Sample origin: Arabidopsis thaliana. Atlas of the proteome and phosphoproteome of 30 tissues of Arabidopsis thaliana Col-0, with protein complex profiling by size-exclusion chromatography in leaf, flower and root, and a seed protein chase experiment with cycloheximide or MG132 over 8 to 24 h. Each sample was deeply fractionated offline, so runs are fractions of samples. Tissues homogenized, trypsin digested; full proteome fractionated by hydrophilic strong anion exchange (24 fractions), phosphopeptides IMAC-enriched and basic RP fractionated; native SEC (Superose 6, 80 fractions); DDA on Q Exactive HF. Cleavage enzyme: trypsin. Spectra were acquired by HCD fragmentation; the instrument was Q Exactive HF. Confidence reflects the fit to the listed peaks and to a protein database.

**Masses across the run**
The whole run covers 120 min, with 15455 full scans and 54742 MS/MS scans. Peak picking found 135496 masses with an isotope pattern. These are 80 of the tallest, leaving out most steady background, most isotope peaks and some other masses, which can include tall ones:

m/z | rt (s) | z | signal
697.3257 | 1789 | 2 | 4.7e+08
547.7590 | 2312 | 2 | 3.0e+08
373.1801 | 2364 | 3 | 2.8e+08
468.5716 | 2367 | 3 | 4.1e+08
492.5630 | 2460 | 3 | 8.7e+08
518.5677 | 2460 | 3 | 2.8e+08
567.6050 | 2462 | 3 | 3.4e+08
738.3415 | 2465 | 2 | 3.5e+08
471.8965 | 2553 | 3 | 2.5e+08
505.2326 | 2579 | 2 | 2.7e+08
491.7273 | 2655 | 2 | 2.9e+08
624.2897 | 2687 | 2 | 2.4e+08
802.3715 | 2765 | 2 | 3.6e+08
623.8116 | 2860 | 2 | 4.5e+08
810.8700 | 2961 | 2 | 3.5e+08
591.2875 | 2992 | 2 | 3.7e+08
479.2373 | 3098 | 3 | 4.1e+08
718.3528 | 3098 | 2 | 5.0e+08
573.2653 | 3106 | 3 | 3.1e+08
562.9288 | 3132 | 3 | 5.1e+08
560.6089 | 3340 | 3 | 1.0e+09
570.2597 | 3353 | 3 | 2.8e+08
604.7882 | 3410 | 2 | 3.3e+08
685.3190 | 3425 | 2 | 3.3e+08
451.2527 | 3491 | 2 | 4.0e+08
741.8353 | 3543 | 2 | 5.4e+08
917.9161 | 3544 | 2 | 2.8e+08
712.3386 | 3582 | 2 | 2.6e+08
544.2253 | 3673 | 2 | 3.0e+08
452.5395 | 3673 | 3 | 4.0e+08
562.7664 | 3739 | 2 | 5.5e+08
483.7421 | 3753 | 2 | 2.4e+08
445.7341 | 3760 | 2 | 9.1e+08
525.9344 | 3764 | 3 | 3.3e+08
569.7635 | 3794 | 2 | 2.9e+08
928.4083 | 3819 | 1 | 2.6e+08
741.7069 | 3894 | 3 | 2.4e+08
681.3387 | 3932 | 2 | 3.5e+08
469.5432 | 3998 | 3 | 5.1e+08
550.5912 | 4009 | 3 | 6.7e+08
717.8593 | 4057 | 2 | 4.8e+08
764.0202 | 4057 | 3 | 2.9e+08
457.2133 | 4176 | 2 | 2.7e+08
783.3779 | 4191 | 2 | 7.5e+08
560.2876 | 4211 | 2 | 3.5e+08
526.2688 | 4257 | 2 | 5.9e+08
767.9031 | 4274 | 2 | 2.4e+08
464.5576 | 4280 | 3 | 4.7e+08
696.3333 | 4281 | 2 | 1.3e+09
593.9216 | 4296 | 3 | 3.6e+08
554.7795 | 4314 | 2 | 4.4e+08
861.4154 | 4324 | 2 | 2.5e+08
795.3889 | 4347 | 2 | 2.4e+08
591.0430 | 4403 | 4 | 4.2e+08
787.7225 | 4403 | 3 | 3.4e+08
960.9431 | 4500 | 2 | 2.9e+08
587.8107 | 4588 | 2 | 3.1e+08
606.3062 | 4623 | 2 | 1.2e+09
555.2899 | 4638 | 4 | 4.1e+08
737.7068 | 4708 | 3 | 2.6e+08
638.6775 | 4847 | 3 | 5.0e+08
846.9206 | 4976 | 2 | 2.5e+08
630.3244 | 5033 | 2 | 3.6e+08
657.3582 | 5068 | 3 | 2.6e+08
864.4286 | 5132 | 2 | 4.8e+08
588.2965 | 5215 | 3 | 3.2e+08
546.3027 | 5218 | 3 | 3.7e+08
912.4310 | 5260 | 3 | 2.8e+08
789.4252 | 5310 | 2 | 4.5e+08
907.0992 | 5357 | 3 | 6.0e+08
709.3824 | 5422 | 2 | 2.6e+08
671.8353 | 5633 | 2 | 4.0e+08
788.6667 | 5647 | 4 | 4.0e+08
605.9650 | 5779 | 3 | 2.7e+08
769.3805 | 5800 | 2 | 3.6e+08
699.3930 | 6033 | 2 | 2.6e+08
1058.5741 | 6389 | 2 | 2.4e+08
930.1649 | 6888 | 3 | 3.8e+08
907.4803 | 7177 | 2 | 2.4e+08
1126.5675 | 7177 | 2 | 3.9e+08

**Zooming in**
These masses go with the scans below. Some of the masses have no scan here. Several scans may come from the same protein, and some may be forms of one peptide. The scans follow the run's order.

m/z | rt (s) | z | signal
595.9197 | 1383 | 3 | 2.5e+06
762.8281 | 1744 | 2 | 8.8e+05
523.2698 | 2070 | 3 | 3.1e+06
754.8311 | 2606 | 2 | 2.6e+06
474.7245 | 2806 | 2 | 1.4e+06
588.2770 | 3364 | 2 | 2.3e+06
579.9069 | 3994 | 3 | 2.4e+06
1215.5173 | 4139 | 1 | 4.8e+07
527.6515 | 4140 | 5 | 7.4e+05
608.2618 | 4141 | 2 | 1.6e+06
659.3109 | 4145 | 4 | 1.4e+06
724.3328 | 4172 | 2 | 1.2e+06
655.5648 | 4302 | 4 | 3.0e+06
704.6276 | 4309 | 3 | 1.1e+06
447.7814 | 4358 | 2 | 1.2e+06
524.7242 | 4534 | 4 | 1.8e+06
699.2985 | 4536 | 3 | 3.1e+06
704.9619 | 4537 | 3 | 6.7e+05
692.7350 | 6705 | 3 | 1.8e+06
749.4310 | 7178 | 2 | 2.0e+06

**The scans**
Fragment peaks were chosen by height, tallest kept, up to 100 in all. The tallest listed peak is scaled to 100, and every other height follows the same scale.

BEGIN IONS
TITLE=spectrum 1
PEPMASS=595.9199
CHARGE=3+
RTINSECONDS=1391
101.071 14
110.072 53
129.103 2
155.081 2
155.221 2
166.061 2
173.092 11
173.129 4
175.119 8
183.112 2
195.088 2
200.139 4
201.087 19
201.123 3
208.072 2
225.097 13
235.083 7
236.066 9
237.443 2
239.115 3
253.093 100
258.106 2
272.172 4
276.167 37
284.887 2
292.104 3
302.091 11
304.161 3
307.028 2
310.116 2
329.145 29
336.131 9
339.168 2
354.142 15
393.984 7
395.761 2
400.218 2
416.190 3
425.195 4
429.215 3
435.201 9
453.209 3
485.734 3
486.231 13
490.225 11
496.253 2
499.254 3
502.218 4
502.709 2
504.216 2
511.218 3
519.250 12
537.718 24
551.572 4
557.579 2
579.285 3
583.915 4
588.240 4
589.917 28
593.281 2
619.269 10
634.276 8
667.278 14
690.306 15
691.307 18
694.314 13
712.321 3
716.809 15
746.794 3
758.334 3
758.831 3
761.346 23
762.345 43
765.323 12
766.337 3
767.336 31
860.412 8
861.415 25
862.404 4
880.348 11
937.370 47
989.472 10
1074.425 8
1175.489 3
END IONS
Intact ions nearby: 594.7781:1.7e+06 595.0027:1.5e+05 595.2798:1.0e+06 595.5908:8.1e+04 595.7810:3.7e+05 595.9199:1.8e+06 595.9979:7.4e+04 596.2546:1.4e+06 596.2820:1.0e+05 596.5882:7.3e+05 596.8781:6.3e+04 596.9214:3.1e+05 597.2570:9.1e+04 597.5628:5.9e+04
Possible peptides:
1) DHTVSATHGDMDQN[Deamidated]TR [98%]
Protein: Eukaryotic initiation factor 4A-1 (EIF4A1, P41376) (or a close relative)
Labelled peaks:
101.071: imm(Q)
110.072: imm(H)
155.081: AT-H2O internal
173.092: AT internal
173.129: TV-CO internal
175.119: y1
183.112: TV-H2O internal
195.088: HG internal
201.123: TV internal
225.097: a2
235.083: b2-H2O
239.115: HT internal
253.093: b2
276.167: y2
310.116: HGD internal
336.131: b3-H2O
354.142: b3
416.190: b8-H2O²⁺
425.195: b8²⁺
435.201: b4-H2O
453.209: b4
502.218: y4-NH3
511.218: b10²⁺
519.250: y4
537.718: y9²⁺
557.579: y15³⁺
588.240: y10²⁺
589.917: precursor-H2O³⁺
634.276: y5
667.278: y12²⁺
694.314: b7-H2O
712.321: b7
716.809: y13²⁺
746.794: b14-H2O²⁺
758.334: y14-H2O²⁺
758.831: y14-NH3²⁺
765.323: y6
767.336: y14²⁺
880.348: y7
937.370: y8
1074.425: y9
1175.489: y10

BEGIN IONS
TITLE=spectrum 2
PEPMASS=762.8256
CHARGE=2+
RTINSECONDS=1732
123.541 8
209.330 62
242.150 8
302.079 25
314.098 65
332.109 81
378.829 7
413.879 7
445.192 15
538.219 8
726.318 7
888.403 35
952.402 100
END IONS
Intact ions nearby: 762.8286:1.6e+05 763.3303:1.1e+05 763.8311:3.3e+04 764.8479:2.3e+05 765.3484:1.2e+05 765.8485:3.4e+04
Possible peptides:
1) DSEIQPESTM[Oxidation]ESR [90%]
Protein: Filament-like plant protein 1 (FPP1, Q9CAP9)
Labelled peaks:
242.150: IQ internal
314.098: b3-H2O
332.109: b3
445.192: b4
538.219: y4
726.318: y6
888.403: y8-CH4SO
952.402: y8

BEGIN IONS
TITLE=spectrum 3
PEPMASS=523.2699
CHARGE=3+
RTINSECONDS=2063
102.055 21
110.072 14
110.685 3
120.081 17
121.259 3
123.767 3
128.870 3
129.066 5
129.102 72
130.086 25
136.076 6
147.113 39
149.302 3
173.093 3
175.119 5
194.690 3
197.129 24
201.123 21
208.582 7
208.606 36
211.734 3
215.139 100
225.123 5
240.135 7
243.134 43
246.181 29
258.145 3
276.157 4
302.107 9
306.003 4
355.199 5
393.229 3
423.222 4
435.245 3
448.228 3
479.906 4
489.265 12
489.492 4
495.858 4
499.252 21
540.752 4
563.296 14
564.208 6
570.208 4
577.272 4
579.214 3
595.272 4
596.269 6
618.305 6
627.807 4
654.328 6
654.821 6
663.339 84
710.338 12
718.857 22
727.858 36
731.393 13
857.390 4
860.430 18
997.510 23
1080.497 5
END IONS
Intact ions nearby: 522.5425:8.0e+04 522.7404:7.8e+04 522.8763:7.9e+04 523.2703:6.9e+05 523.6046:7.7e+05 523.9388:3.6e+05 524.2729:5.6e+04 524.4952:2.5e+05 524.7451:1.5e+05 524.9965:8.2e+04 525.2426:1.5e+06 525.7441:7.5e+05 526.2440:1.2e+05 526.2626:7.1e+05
Possible peptides:
1) LEAEKHELENEVK [99%]
Protein: Filament-like plant protein 1 (FPP1, Q9CAP9)
Labelled peaks:
102.055: imm(E)
110.072: imm(H)
129.102: y1-H2O
130.086: y1-NH3
147.113: y1
215.139: a2
225.123: b2-H2O
240.135: EK-H2O internal
243.134: b2
246.181: y2
258.145: EK internal
489.265: y4
499.252: y8²⁺
563.296: y9²⁺
618.305: y5
654.328: y11-H2O²⁺
654.821: y11-NH3²⁺
663.339: y11²⁺
718.857: y12-H2O²⁺
727.858: y12²⁺
731.393: y6
860.430: y7

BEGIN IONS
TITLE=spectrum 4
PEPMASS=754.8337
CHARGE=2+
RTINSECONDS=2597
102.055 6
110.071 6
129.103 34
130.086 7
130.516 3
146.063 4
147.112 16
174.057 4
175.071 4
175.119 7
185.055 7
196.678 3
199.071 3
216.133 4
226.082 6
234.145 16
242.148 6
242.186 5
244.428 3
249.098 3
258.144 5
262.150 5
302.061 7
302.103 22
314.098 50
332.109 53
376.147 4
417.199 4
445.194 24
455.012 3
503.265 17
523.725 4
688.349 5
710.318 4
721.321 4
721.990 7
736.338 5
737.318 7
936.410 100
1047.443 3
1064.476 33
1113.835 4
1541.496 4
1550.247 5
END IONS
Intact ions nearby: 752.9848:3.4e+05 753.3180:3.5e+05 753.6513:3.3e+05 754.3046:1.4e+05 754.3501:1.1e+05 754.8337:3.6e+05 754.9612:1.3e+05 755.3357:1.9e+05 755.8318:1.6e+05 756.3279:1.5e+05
Compared with scan 2, this peptide measures about 15.98 Da lighter. Recurring here: scan 2's b3 and b4. Shifted by that mass: scan 2's y6 to 710.318, y8 to 936.410.
Possible peptides:
1) DSEIQPESTMESR [99%]
Protein: Filament-like plant protein 1 (FPP1, Q9CAP9)
Labelled peaks:
102.055: imm(E)
175.071: a2
175.119: y1
185.055: b2-H2O
242.148: IQ internal
262.150: y2
314.098: b3-H2O
332.109: b3
417.199: a4
445.194: b4
710.318: y6
936.410: y8
1047.443: y9-NH3
1064.476: y9

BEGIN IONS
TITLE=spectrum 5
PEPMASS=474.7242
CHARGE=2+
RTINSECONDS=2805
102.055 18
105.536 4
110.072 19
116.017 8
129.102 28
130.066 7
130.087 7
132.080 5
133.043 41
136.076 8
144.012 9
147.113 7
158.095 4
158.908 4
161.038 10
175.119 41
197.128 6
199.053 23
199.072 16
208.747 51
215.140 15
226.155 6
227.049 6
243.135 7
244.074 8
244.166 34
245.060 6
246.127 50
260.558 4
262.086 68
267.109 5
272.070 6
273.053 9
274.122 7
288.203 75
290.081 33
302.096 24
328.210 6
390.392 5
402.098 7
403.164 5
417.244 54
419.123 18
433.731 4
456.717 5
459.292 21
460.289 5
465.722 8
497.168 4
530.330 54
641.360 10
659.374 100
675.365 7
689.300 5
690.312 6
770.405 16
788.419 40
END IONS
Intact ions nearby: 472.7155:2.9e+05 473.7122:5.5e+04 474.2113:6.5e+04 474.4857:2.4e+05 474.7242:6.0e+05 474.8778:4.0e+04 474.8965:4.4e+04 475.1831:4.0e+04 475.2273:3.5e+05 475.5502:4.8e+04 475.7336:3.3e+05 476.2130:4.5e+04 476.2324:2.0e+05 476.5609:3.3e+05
Possible peptides:
1) C[Carbamidomethyl]EELEIR [99%]
Protein: Filament-like plant protein 1 (FPP1, Q9CAP9)
Labelled peaks:
102.055: imm(E)
133.043: a1
158.095: y1-NH3
175.119: y1
215.140: EL-CO internal
243.135: EL internal
262.086: a2
272.070: b2-H2O
288.203: y2
290.081: b2
417.244: y3
419.123: b3
465.722: precursor-H2O²⁺
530.330: y4
641.360: y5-H2O
659.374: y5
770.405: y6-H2O
788.419: y6

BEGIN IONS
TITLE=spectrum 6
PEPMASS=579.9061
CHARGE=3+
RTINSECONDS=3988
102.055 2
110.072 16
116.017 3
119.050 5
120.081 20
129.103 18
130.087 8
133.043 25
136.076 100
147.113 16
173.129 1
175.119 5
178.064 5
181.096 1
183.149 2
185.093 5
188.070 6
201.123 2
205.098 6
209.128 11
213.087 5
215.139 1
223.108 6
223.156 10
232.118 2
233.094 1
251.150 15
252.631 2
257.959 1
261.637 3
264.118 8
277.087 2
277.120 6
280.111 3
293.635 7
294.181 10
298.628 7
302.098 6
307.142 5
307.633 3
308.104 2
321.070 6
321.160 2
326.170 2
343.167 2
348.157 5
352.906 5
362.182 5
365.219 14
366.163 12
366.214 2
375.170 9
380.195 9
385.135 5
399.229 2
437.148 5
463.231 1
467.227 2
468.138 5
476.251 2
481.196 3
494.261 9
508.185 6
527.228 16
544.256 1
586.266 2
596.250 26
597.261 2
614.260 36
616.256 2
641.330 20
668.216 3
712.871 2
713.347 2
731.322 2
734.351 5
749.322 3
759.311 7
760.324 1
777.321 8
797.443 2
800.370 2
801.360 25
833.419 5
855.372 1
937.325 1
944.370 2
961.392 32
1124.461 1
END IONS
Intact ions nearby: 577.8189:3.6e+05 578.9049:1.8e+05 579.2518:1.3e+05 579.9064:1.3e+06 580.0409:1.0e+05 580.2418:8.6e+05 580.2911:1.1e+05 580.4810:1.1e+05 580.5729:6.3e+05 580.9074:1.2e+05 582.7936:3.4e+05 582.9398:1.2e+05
Possible peptides:
1) HIEM[Oxidation]SYC[Carbamidomethyl]C[Carbamidomethyl]FEAFK [99%]
Protein: AAA-ATPase At3g28580 (At3g28580, Q9LJJ7)
Labelled peaks:
102.055: imm(E)
110.072: imm(H)
120.081: imm(F)
129.103: y1-H2O
130.087: y1-NH3
133.043: imm(C(cam))
136.076: imm(Y)
147.113: y1
223.156: a2
251.150: b2
264.118: b4²⁺
277.087: EM[Oxidation] internal
277.120: FE internal
280.111: C[Carbamidomethyl]F-CO internal
294.181: y2
298.628: b5-H2O²⁺
307.633: b5²⁺
308.104: C[Carbamidomethyl]F internal
321.070: C[Carbamidomethyl]C[Carbamidomethyl] internal
348.157: FEA internal
362.182: b3-H2O
365.219: y3
380.195: b3
437.148: C[Carbamidomethyl]FE internal
463.231: b4-CH4SO
468.138: C[Carbamidomethyl]C[Carbamidomethyl]F internal
476.251: y4-H2O
481.196: y7²⁺
494.261: y4
508.185: C[Carbamidomethyl]FEA internal
527.228: b4
586.266: a5
596.250: b5-H2O
614.260: b5
641.330: y5
759.311: b6-H2O
777.321: b6
801.360: y6
944.370: y7-NH3
961.392: y7
1124.461: y8

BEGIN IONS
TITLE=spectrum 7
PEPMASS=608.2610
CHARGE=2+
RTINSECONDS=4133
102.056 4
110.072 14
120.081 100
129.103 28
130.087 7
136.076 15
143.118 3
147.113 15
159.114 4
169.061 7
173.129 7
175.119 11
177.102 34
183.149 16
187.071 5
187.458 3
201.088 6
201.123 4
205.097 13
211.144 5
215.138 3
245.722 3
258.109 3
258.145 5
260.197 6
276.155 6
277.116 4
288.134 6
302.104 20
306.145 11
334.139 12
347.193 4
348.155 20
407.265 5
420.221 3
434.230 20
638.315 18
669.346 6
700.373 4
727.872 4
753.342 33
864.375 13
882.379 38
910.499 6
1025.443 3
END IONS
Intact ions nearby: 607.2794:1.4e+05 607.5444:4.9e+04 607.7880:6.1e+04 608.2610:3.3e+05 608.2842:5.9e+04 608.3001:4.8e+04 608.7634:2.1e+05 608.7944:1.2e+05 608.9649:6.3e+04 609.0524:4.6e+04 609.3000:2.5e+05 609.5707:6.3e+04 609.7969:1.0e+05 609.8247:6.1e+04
Possible peptides:
1) [Acetyl]-SGFEDGFSAEK [99%]
Protein: Inosine-5'-monophosphate dehydrogenase 2 (At1g16350, Q9SA34)
Labelled peaks:
102.056: a1
120.081: imm(F)
129.103: y1-H2O
130.087: y1-NH3
147.113: y1
169.061: b2-H2O
177.102: GF-CO internal
187.071: b2
201.088: AE internal
205.097: GF internal
258.145: y2-H2O
276.155: y2
277.116: FE internal
306.145: a3
334.139: b3
347.193: y3
638.315: y6
753.342: y7
864.375: y8-H2O
882.379: y8

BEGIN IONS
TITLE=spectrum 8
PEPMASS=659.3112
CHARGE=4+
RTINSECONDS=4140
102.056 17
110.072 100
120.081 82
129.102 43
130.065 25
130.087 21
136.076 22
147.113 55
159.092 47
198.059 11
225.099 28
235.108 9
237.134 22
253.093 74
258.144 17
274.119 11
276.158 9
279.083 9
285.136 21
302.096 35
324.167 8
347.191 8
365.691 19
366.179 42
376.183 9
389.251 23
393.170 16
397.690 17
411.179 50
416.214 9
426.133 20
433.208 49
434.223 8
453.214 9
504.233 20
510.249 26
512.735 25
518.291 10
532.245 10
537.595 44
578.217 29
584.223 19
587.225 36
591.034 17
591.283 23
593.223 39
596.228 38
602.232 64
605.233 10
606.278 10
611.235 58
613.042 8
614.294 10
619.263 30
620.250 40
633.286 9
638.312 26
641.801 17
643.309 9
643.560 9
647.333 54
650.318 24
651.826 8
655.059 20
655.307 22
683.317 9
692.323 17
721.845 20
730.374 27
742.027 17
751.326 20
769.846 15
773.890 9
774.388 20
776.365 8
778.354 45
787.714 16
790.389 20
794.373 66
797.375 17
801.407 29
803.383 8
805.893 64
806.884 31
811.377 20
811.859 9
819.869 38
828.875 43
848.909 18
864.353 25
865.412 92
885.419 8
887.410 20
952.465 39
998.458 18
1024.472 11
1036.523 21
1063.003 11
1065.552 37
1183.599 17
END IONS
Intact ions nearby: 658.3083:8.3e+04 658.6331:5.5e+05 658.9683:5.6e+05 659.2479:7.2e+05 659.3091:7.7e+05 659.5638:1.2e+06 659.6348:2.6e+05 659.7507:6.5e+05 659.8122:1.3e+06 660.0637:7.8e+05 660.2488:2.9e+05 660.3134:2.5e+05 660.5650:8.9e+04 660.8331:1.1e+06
Possible peptides:
1) WSHVTFEHPATFDTLAM[Oxidation]EENKK [99%]
Protein: AAA-ATPase At3g28580 (At3g28580, Q9LJJ7)
Labelled peaks:
102.056: imm(E)
110.072: imm(H)
120.081: imm(F)
129.102: y1-H2O
130.087: y1-NH3
147.113: y1
159.092: imm(W)
225.099: SH internal
237.134: HV internal
274.119: b2
324.167: y5²⁺
365.691: y6-CH4SO²⁺
389.251: y3
393.170: b3-H2O
397.690: y6²⁺
411.179: b3
433.208: y7²⁺
510.249: b4
512.735: b8²⁺
518.291: y4
532.245: PATFD internal
537.595: y14³⁺
591.034: y20⁴⁺
591.283: y20⁴⁺+i
614.294: b16³⁺
633.286: PATFDT internal
647.333: y5
655.059: precursor-NH3⁴⁺
655.307: precursor-NH3⁴⁺+i
721.845: y12²⁺
730.374: y6-CH4SO
742.027: y19³⁺
773.890: y14-CH4SO²⁺
776.365: y6-H2O
778.354: b13²⁺
787.714: y20³⁺
794.373: y6
797.375: y14-NH3²⁺
801.407: y7-CH4SO
805.893: y14²⁺
819.869: b14-H2O²⁺
828.875: b14²⁺
865.412: y7
885.419: b15²⁺
887.410: b7
1024.472: b8
1063.003: y18²⁺

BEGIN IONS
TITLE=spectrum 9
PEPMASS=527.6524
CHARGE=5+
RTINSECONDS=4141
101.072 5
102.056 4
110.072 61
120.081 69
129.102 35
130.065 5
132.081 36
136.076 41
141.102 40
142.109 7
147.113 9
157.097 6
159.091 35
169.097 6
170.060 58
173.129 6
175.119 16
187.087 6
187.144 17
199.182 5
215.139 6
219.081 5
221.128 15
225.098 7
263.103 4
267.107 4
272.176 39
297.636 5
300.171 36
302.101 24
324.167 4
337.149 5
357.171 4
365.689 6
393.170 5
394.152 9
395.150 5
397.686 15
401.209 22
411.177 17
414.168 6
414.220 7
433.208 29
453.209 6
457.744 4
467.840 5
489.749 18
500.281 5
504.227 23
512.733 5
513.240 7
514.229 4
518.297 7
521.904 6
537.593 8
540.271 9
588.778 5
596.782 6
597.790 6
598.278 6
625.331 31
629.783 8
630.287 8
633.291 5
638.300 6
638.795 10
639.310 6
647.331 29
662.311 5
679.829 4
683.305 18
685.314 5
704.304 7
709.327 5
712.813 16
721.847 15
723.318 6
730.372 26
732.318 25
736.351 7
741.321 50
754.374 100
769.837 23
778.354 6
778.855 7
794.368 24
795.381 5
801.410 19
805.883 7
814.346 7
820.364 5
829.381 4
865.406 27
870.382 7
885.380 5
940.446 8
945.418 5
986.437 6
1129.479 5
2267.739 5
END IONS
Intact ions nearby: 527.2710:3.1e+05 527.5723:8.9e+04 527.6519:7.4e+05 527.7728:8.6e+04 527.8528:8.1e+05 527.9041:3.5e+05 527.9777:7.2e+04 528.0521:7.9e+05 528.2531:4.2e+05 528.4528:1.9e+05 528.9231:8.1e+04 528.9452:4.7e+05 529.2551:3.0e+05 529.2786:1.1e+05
Same neutral mass as scan 8, in a different charge state and at about the same time. The peaks in common include that scan's y5²⁺, y6, y6²⁺, y7, y7²⁺, y12²⁺, y14²⁺ and y14³⁺.
Possible peptides:
1) WSHVTFEHPATFDTLAM[Oxidation]EENKK [99%]
Protein: AAA-ATPase At3g28580 (At3g28580, Q9LJJ7)
Labelled peaks:
102.056: imm(E)
110.072: imm(H)
120.081: imm(F)
129.102: y1-H2O
147.113: y1
159.091: imm(W)
324.167: y5²⁺
365.689: y6-CH4SO²⁺
393.170: b3-H2O
397.686: y6²⁺
401.209: y7-CH4SO²⁺
411.177: b3
433.208: y7²⁺
489.749: y8²⁺
500.281: y4-H2O
512.733: b8²⁺
518.297: y4
537.593: y14³⁺
540.271: y9²⁺
588.778: y10-H2O²⁺
596.782: b10²⁺
597.790: y10²⁺
633.291: PATFDT internal
638.300: b11-H2O²⁺
647.331: y5
662.311: y11-H2O²⁺
721.847: y12²⁺
730.372: y6-CH4SO
778.354: b13²⁺
778.855: b13²⁺+i
794.368: y6
801.410: y7-CH4SO
805.883: y14²⁺
865.406: y7

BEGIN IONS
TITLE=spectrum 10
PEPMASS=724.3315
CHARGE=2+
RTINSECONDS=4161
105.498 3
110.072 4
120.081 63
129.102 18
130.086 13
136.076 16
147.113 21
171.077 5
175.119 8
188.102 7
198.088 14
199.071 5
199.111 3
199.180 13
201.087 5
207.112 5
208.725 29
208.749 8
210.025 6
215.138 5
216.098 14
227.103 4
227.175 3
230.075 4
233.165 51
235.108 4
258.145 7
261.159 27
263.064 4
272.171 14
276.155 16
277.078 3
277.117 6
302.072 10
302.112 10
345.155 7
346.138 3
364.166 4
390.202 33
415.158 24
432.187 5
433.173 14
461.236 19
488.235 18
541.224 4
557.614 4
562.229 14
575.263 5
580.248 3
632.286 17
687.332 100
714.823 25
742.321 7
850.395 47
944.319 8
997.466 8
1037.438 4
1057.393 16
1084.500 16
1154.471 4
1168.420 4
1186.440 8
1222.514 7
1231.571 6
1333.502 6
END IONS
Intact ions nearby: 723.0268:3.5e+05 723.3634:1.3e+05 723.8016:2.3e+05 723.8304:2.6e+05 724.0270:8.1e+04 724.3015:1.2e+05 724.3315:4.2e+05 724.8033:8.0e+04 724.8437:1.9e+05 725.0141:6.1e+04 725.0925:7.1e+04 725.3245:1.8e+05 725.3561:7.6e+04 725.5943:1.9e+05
Possible peptides:
1) QSFSFYPEANEK as its M+1 isotope [99%]
Protein: AAA-ATPase At3g28580 (At3g28580, Q9LJJ7)
Labelled peaks:
120.081: imm(F)
129.102: y1-H2O
130.086: y1-NH3
136.076: imm(Y)
147.113: y1
188.102: a2
198.088: b2-H2O
199.071: b2-NH3
201.087: EA internal
207.112: SF-CO internal
216.098: b2
227.103: PE internal
235.108: SF internal
258.145: y2-H2O
276.155: y2
345.155: b3-H2O
346.138: b3-NH3
390.202: y3
432.187: b4-H2O
433.173: b4-NH3
461.236: y4
541.224: PEANE internal
580.248: b5-NH3
687.332: y6
714.823: precursor-H2O²⁺
742.321: b6-H2O
850.395: y7
997.466: y8
1084.500: y9
1154.471: b10-NH3
1231.571: y10

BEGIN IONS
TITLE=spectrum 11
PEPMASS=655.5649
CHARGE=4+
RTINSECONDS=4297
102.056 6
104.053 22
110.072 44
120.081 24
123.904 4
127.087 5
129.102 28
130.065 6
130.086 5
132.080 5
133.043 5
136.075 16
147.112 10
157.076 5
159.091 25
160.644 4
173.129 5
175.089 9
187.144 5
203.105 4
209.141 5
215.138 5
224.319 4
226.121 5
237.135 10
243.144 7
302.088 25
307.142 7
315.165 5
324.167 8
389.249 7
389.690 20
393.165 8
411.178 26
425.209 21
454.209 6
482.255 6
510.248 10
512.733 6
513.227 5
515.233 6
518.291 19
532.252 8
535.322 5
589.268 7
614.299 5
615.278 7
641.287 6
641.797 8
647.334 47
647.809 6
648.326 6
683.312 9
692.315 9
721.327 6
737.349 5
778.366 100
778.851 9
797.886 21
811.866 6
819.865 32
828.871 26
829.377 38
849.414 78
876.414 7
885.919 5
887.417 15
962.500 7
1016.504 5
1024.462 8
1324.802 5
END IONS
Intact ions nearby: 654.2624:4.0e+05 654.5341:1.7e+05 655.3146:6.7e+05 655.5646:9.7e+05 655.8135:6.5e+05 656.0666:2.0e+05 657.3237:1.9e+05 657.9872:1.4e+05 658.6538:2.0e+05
Possible peptides:
1) WSHVTFEHPATFDTLAMEENKK as its M+1 isotope [99%]
Protein: AAA-ATPase At3g28580 (At3g28580, Q9LJJ7)
Labelled peaks:
102.056: imm(E)
104.053: imm(M)
110.072: imm(H)
120.081: imm(F)
129.102: y1-H2O
130.086: y1-NH3
147.112: y1
159.091: imm(W)
187.144: TL-CO internal
209.141: HV-CO internal
215.138: TL internal
237.135: HV internal
243.144: NK internal
315.165: y5-H2O²⁺
324.167: y5²⁺
389.249: y3
389.690: y6²⁺
393.165: b3-H2O
411.178: b3
425.209: y7²⁺
510.248: b4
512.733: b8²⁺
518.291: y4
614.299: b16³⁺
647.334: y5
778.366: y6
797.886: y14²⁺
819.865: b14-H2O²⁺
828.871: b14²⁺
829.377: b14²⁺+i
849.414: y7
876.414: b15-H2O²⁺
887.417: b7
962.500: y8
1024.462: b8

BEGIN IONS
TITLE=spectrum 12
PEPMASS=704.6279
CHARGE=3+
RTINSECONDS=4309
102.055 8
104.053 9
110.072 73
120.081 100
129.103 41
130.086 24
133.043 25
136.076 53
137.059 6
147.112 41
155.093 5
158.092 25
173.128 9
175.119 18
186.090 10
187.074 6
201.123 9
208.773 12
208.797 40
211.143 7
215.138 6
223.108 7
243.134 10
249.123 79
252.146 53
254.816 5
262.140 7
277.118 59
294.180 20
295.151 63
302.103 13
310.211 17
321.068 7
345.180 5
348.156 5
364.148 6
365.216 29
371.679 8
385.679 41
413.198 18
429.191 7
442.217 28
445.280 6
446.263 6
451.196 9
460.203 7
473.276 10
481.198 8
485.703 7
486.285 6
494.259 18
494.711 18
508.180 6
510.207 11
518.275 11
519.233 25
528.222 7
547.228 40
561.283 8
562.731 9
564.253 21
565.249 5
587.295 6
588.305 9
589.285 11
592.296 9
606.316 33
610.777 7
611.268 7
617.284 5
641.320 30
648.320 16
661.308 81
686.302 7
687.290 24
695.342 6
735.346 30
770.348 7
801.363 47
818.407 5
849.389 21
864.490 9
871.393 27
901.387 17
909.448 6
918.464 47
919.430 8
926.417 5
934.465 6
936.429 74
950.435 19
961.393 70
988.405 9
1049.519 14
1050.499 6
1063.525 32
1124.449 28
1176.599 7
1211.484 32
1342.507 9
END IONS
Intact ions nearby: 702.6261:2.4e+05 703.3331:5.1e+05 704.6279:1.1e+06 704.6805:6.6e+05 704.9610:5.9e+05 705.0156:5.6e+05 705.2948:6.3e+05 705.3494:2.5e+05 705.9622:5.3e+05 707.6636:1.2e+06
Compared with scan 6, this peptide measures about 374.17 Da heavier. The peaks in common include that scan's y1, y2, y3, y4, y6, y7, y7²⁺ and y8. Moved by the same mass, divided by the ion's charge: scan 6's b4 to 901.387 (b7 here), b4²⁺ to 451.196 (b7²⁺ here), b5 to 988.405 (b8 here), b5²⁺ to 494.711 (b8²⁺ here).
Possible peptides:
1) M[Oxidation]DKHIEMSYC[Carbamidomethyl]C[Carbamidomethyl]FEAFK [99%]
Protein: AAA-ATPase At3g28580 (At3g28580, Q9LJJ7)
Labelled peaks:
102.055: imm(E)
104.053: imm(M)
110.072: imm(H)
120.081: imm(F)
129.103: y1-H2O
130.086: y1-NH3
133.043: imm(C(cam))
136.076: imm(Y)
147.112: y1
294.180: y2
348.156: FEA internal
365.216: y3
385.679: b6²⁺
451.196: b7²⁺
481.198: y7²⁺
485.703: b8-H2O²⁺
494.259: y4
494.711: b8²⁺
510.207: b4-H2O
528.222: b4
562.731: y8²⁺
770.348: b6
801.363: y6
901.387: b7
961.393: y7
988.405: b8
1124.449: y8
1211.484: y9
1342.507: y10

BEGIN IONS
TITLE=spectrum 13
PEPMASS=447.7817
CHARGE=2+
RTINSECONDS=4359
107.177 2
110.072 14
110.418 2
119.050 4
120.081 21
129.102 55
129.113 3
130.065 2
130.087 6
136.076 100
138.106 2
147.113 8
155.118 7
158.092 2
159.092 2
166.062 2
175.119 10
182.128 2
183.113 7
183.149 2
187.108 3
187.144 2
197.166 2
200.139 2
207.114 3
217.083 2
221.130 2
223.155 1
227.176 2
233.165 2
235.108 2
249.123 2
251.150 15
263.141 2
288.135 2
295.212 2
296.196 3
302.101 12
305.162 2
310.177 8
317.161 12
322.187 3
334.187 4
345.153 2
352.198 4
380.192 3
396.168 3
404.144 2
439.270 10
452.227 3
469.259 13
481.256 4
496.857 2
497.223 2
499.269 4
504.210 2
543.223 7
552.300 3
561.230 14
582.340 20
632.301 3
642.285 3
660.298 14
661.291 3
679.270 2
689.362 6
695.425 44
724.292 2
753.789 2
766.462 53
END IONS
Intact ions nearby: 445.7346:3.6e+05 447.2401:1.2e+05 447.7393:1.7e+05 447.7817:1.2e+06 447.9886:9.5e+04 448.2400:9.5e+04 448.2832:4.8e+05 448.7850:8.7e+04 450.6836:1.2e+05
Possible peptides:
1) KALLFFR [99%]
Protein: Pentatricopeptide repeat-containing protein At3g02490, mitochondrial (At3g02490, Q9M891) (or a close relative)
Labelled peaks:
120.081: imm(F)
129.113: imm(R)
158.092: y1-NH3
175.119: y1
182.128: b2-H2O
183.113: b2-NH3
200.139: b2
295.212: b3-H2O
296.196: b3-NH3
305.162: y2-NH3
322.187: y2
439.270: precursor-NH3²⁺
452.227: y3-NH3
469.259: y3
582.340: y4
695.425: y5
766.462: y6

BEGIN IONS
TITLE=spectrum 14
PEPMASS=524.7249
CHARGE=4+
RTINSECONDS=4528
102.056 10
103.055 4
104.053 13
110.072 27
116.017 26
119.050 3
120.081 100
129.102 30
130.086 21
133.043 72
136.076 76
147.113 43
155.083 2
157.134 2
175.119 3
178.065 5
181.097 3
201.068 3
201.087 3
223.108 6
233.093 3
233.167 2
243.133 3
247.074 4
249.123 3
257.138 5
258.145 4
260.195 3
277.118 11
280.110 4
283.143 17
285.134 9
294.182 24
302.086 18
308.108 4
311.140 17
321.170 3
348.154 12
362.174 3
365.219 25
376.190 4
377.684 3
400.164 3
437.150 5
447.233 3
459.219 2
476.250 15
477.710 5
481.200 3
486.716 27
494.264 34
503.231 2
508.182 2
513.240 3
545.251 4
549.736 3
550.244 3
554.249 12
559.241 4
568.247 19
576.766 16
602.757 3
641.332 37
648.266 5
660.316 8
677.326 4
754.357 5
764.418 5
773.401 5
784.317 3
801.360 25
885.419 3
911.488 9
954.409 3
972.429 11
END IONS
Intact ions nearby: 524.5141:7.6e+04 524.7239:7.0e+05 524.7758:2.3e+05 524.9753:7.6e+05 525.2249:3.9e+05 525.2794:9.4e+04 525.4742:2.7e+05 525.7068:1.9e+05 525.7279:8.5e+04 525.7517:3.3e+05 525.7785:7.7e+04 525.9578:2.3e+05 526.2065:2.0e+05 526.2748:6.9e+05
Compared with scan 12, the neutral mass is about 15.99 Da lighter. Shared peaks include that scan's y1, y2, y3, y4, y6 and y7²⁺. Moved by the same mass, divided by the ion's charge: that scan's b6 to 754.357, b6²⁺ to 377.684, b8 to 972.429, b8²⁺ to 486.716.
Possible peptides:
1) MDKHIEMSYC[Carbamidomethyl]C[Carbamidomethyl]FEAFK [99%]
Protein: AAA-ATPase At3g28580 (At3g28580, Q9LJJ7)
Labelled peaks:
102.056: imm(E)
104.053: imm(M)
110.072: imm(H)
120.081: imm(F)
129.102: y1-H2O
130.086: y1-NH3
133.043: imm(C(cam))
136.076: imm(Y)
147.113: y1
201.087: EA internal
243.133: IE internal
247.074: b2
249.123: FE-CO internal
277.118: FE internal
280.110: C[Carbamidomethyl]F-CO internal
294.182: y2
308.108: C[Carbamidomethyl]F internal
321.170: y5²⁺
348.154: FEA internal
365.219: y3
377.684: b6²⁺
437.150: C[Carbamidomethyl]FE internal
476.250: y4-H2O
477.710: b8-H2O²⁺
481.200: y7²⁺
486.716: b8²⁺
494.264: y4
559.241: b9-H2O²⁺
568.247: b9²⁺
641.332: y5
648.266: b10²⁺
754.357: b6
784.317: y12-NH3²⁺
801.360: y6
954.409: b8-H2O
972.429: b8

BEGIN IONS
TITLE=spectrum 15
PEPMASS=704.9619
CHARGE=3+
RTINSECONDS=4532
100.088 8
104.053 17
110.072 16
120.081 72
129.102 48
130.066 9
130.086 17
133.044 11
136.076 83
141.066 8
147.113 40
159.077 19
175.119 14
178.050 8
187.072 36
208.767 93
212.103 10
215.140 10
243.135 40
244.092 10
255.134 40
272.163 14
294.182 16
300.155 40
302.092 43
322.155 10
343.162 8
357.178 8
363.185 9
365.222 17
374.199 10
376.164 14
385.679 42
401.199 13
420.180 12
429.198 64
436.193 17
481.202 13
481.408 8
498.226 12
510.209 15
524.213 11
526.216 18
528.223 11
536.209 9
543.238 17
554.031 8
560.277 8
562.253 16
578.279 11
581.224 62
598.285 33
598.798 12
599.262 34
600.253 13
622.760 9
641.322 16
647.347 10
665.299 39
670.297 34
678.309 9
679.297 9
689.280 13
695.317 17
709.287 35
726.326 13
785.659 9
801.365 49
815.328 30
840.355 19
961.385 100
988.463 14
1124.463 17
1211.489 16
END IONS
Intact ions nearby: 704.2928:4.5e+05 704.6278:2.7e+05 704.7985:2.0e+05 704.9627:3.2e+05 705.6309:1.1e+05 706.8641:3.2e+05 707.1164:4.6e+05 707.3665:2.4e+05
Possible peptides:
1) M[Oxidation]DKHIEMSYC[Carbamidomethyl]C[Carbamidomethyl]FEAFK as its M+1 isotope [98%]
Protein: AAA-ATPase At3g28580 (At3g28580, Q9LJJ7)
Labelled peaks:
104.053: imm(M)
110.072: imm(H)
120.081: imm(F)
129.102: y1-H2O
130.086: y1-NH3
133.044: imm(C(cam))
136.076: imm(Y)
147.113: y1
294.182: y2
365.222: y3
385.679: b6²⁺
481.202: y7²⁺
510.209: b4-H2O
528.223: b4
641.322: y5
801.365: y6
961.385: y7
1124.463: y8
1211.489: y9

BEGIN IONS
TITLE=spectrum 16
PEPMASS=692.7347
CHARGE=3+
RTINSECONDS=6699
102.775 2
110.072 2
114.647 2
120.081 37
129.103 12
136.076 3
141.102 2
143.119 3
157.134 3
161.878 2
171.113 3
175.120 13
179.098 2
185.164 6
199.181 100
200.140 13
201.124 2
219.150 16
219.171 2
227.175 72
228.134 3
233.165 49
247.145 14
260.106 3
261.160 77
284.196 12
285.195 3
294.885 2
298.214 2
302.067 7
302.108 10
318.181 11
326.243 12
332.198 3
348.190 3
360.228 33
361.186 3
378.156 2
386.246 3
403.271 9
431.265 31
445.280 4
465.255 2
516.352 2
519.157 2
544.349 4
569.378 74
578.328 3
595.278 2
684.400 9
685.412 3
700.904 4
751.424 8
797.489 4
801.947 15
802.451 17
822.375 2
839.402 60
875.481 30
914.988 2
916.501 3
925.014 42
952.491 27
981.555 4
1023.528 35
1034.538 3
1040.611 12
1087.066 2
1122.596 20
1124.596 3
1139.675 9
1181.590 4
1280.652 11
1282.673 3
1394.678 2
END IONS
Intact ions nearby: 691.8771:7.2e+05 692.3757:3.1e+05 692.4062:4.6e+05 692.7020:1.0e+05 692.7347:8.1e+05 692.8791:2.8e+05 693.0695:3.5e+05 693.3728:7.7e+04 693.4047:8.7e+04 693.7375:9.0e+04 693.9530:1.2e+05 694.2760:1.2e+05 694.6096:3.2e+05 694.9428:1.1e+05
Possible peptides:
1) IIVFTTNFVDKLDPALIR as its M+1 isotope [99%]
Protein: AAA-ATPase At3g28580 (At3g28580, Q9LJJ7) (or a close relative)
Labelled peaks:
120.081: imm(F)
175.120: y1
199.181: a2
219.150: VF-CO internal
227.175: b2
247.145: VF internal
285.195: y5²⁺
298.214: ALI internal
326.243: b3
348.190: VFT internal
360.228: IVF internal
361.186: NFV internal
569.378: y5
684.400: y6
700.904: y12²⁺
751.424: y13²⁺
797.489: y7
801.947: y14²⁺
802.451: b14²⁺
875.481: y15²⁺
916.501: y16-NH3²⁺
925.014: y16²⁺
981.555: y17²⁺
1040.611: y9
1139.675: y10

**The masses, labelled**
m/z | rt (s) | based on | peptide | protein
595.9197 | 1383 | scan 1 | DHTVSATHGDMDQN[Deamidated]TR | EIF4A1 (or a close relative)
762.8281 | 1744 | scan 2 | DSEIQPESTM[Oxidation]ESR | FPP1
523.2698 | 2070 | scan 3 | LEAEKHELENEVK | FPP1
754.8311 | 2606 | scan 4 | DSEIQPESTMESR | FPP1
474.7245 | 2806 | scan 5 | C[Carbamidomethyl]EELEIR | FPP1
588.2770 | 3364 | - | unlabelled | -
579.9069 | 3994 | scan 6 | HIEM[Oxidation]SYC[Carbamidomethyl]C[Carbamidomethyl]FEAFK | At3g28580
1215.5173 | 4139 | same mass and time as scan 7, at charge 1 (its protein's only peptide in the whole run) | [Acetyl]-SGFEDGFSAEK | At1g16350 (rests on one peptide)
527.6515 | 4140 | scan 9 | WSHVTFEHPATFDTLAM[Oxidation]EENKK | At3g28580
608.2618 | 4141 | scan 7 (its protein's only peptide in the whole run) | [Acetyl]-SGFEDGFSAEK | At1g16350 (rests on one peptide)
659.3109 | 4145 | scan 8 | WSHVTFEHPATFDTLAM[Oxidation]EENKK | At3g28580
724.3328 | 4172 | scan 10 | QSFSFYPEANEK as its M+1 isotope | At3g28580
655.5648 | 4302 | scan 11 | WSHVTFEHPATFDTLAMEENKK as its M+1 isotope | At3g28580
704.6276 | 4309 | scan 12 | M[Oxidation]DKHIEMSYC[Carbamidomethyl]C[Carbamidomethyl]FEAFK | At3g28580
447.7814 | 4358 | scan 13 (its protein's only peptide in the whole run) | KALLFFR | At3g02490 (or a close relative) (rests on one peptide)
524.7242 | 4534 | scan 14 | MDKHIEMSYC[Carbamidomethyl]C[Carbamidomethyl]FEAFK | At3g28580
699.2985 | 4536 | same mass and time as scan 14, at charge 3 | MDKHIEMSYC[Carbamidomethyl]C[Carbamidomethyl]FEAFK | At3g28580
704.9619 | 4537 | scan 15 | M[Oxidation]DKHIEMSYC[Carbamidomethyl]C[Carbamidomethyl]FEAFK as its M+1 isotope | At3g28580
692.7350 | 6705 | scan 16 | IIVFTTNFVDKLDPALIR as its M+1 isotope | At3g28580 (or a close relative)
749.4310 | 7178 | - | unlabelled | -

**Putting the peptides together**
- Scans 2, 3, 4 and 5: 3 peptides of Filament-like plant protein 1 (FPP1, Q9CAP9). These scans cover residues 26-38, 204-210 and 362-374 of its 779 residues.
- Scans 6, 8, 9, 10, 11, 12, 14, 15 and 16: 5 peptides of AAA-ATPase At3g28580 (At3g28580, Q9LJJ7). These scans cover residues 129-140, 194-215, 364-381 and 385-400 of its 500 residues. 1 of the peptides could also come from a close relative.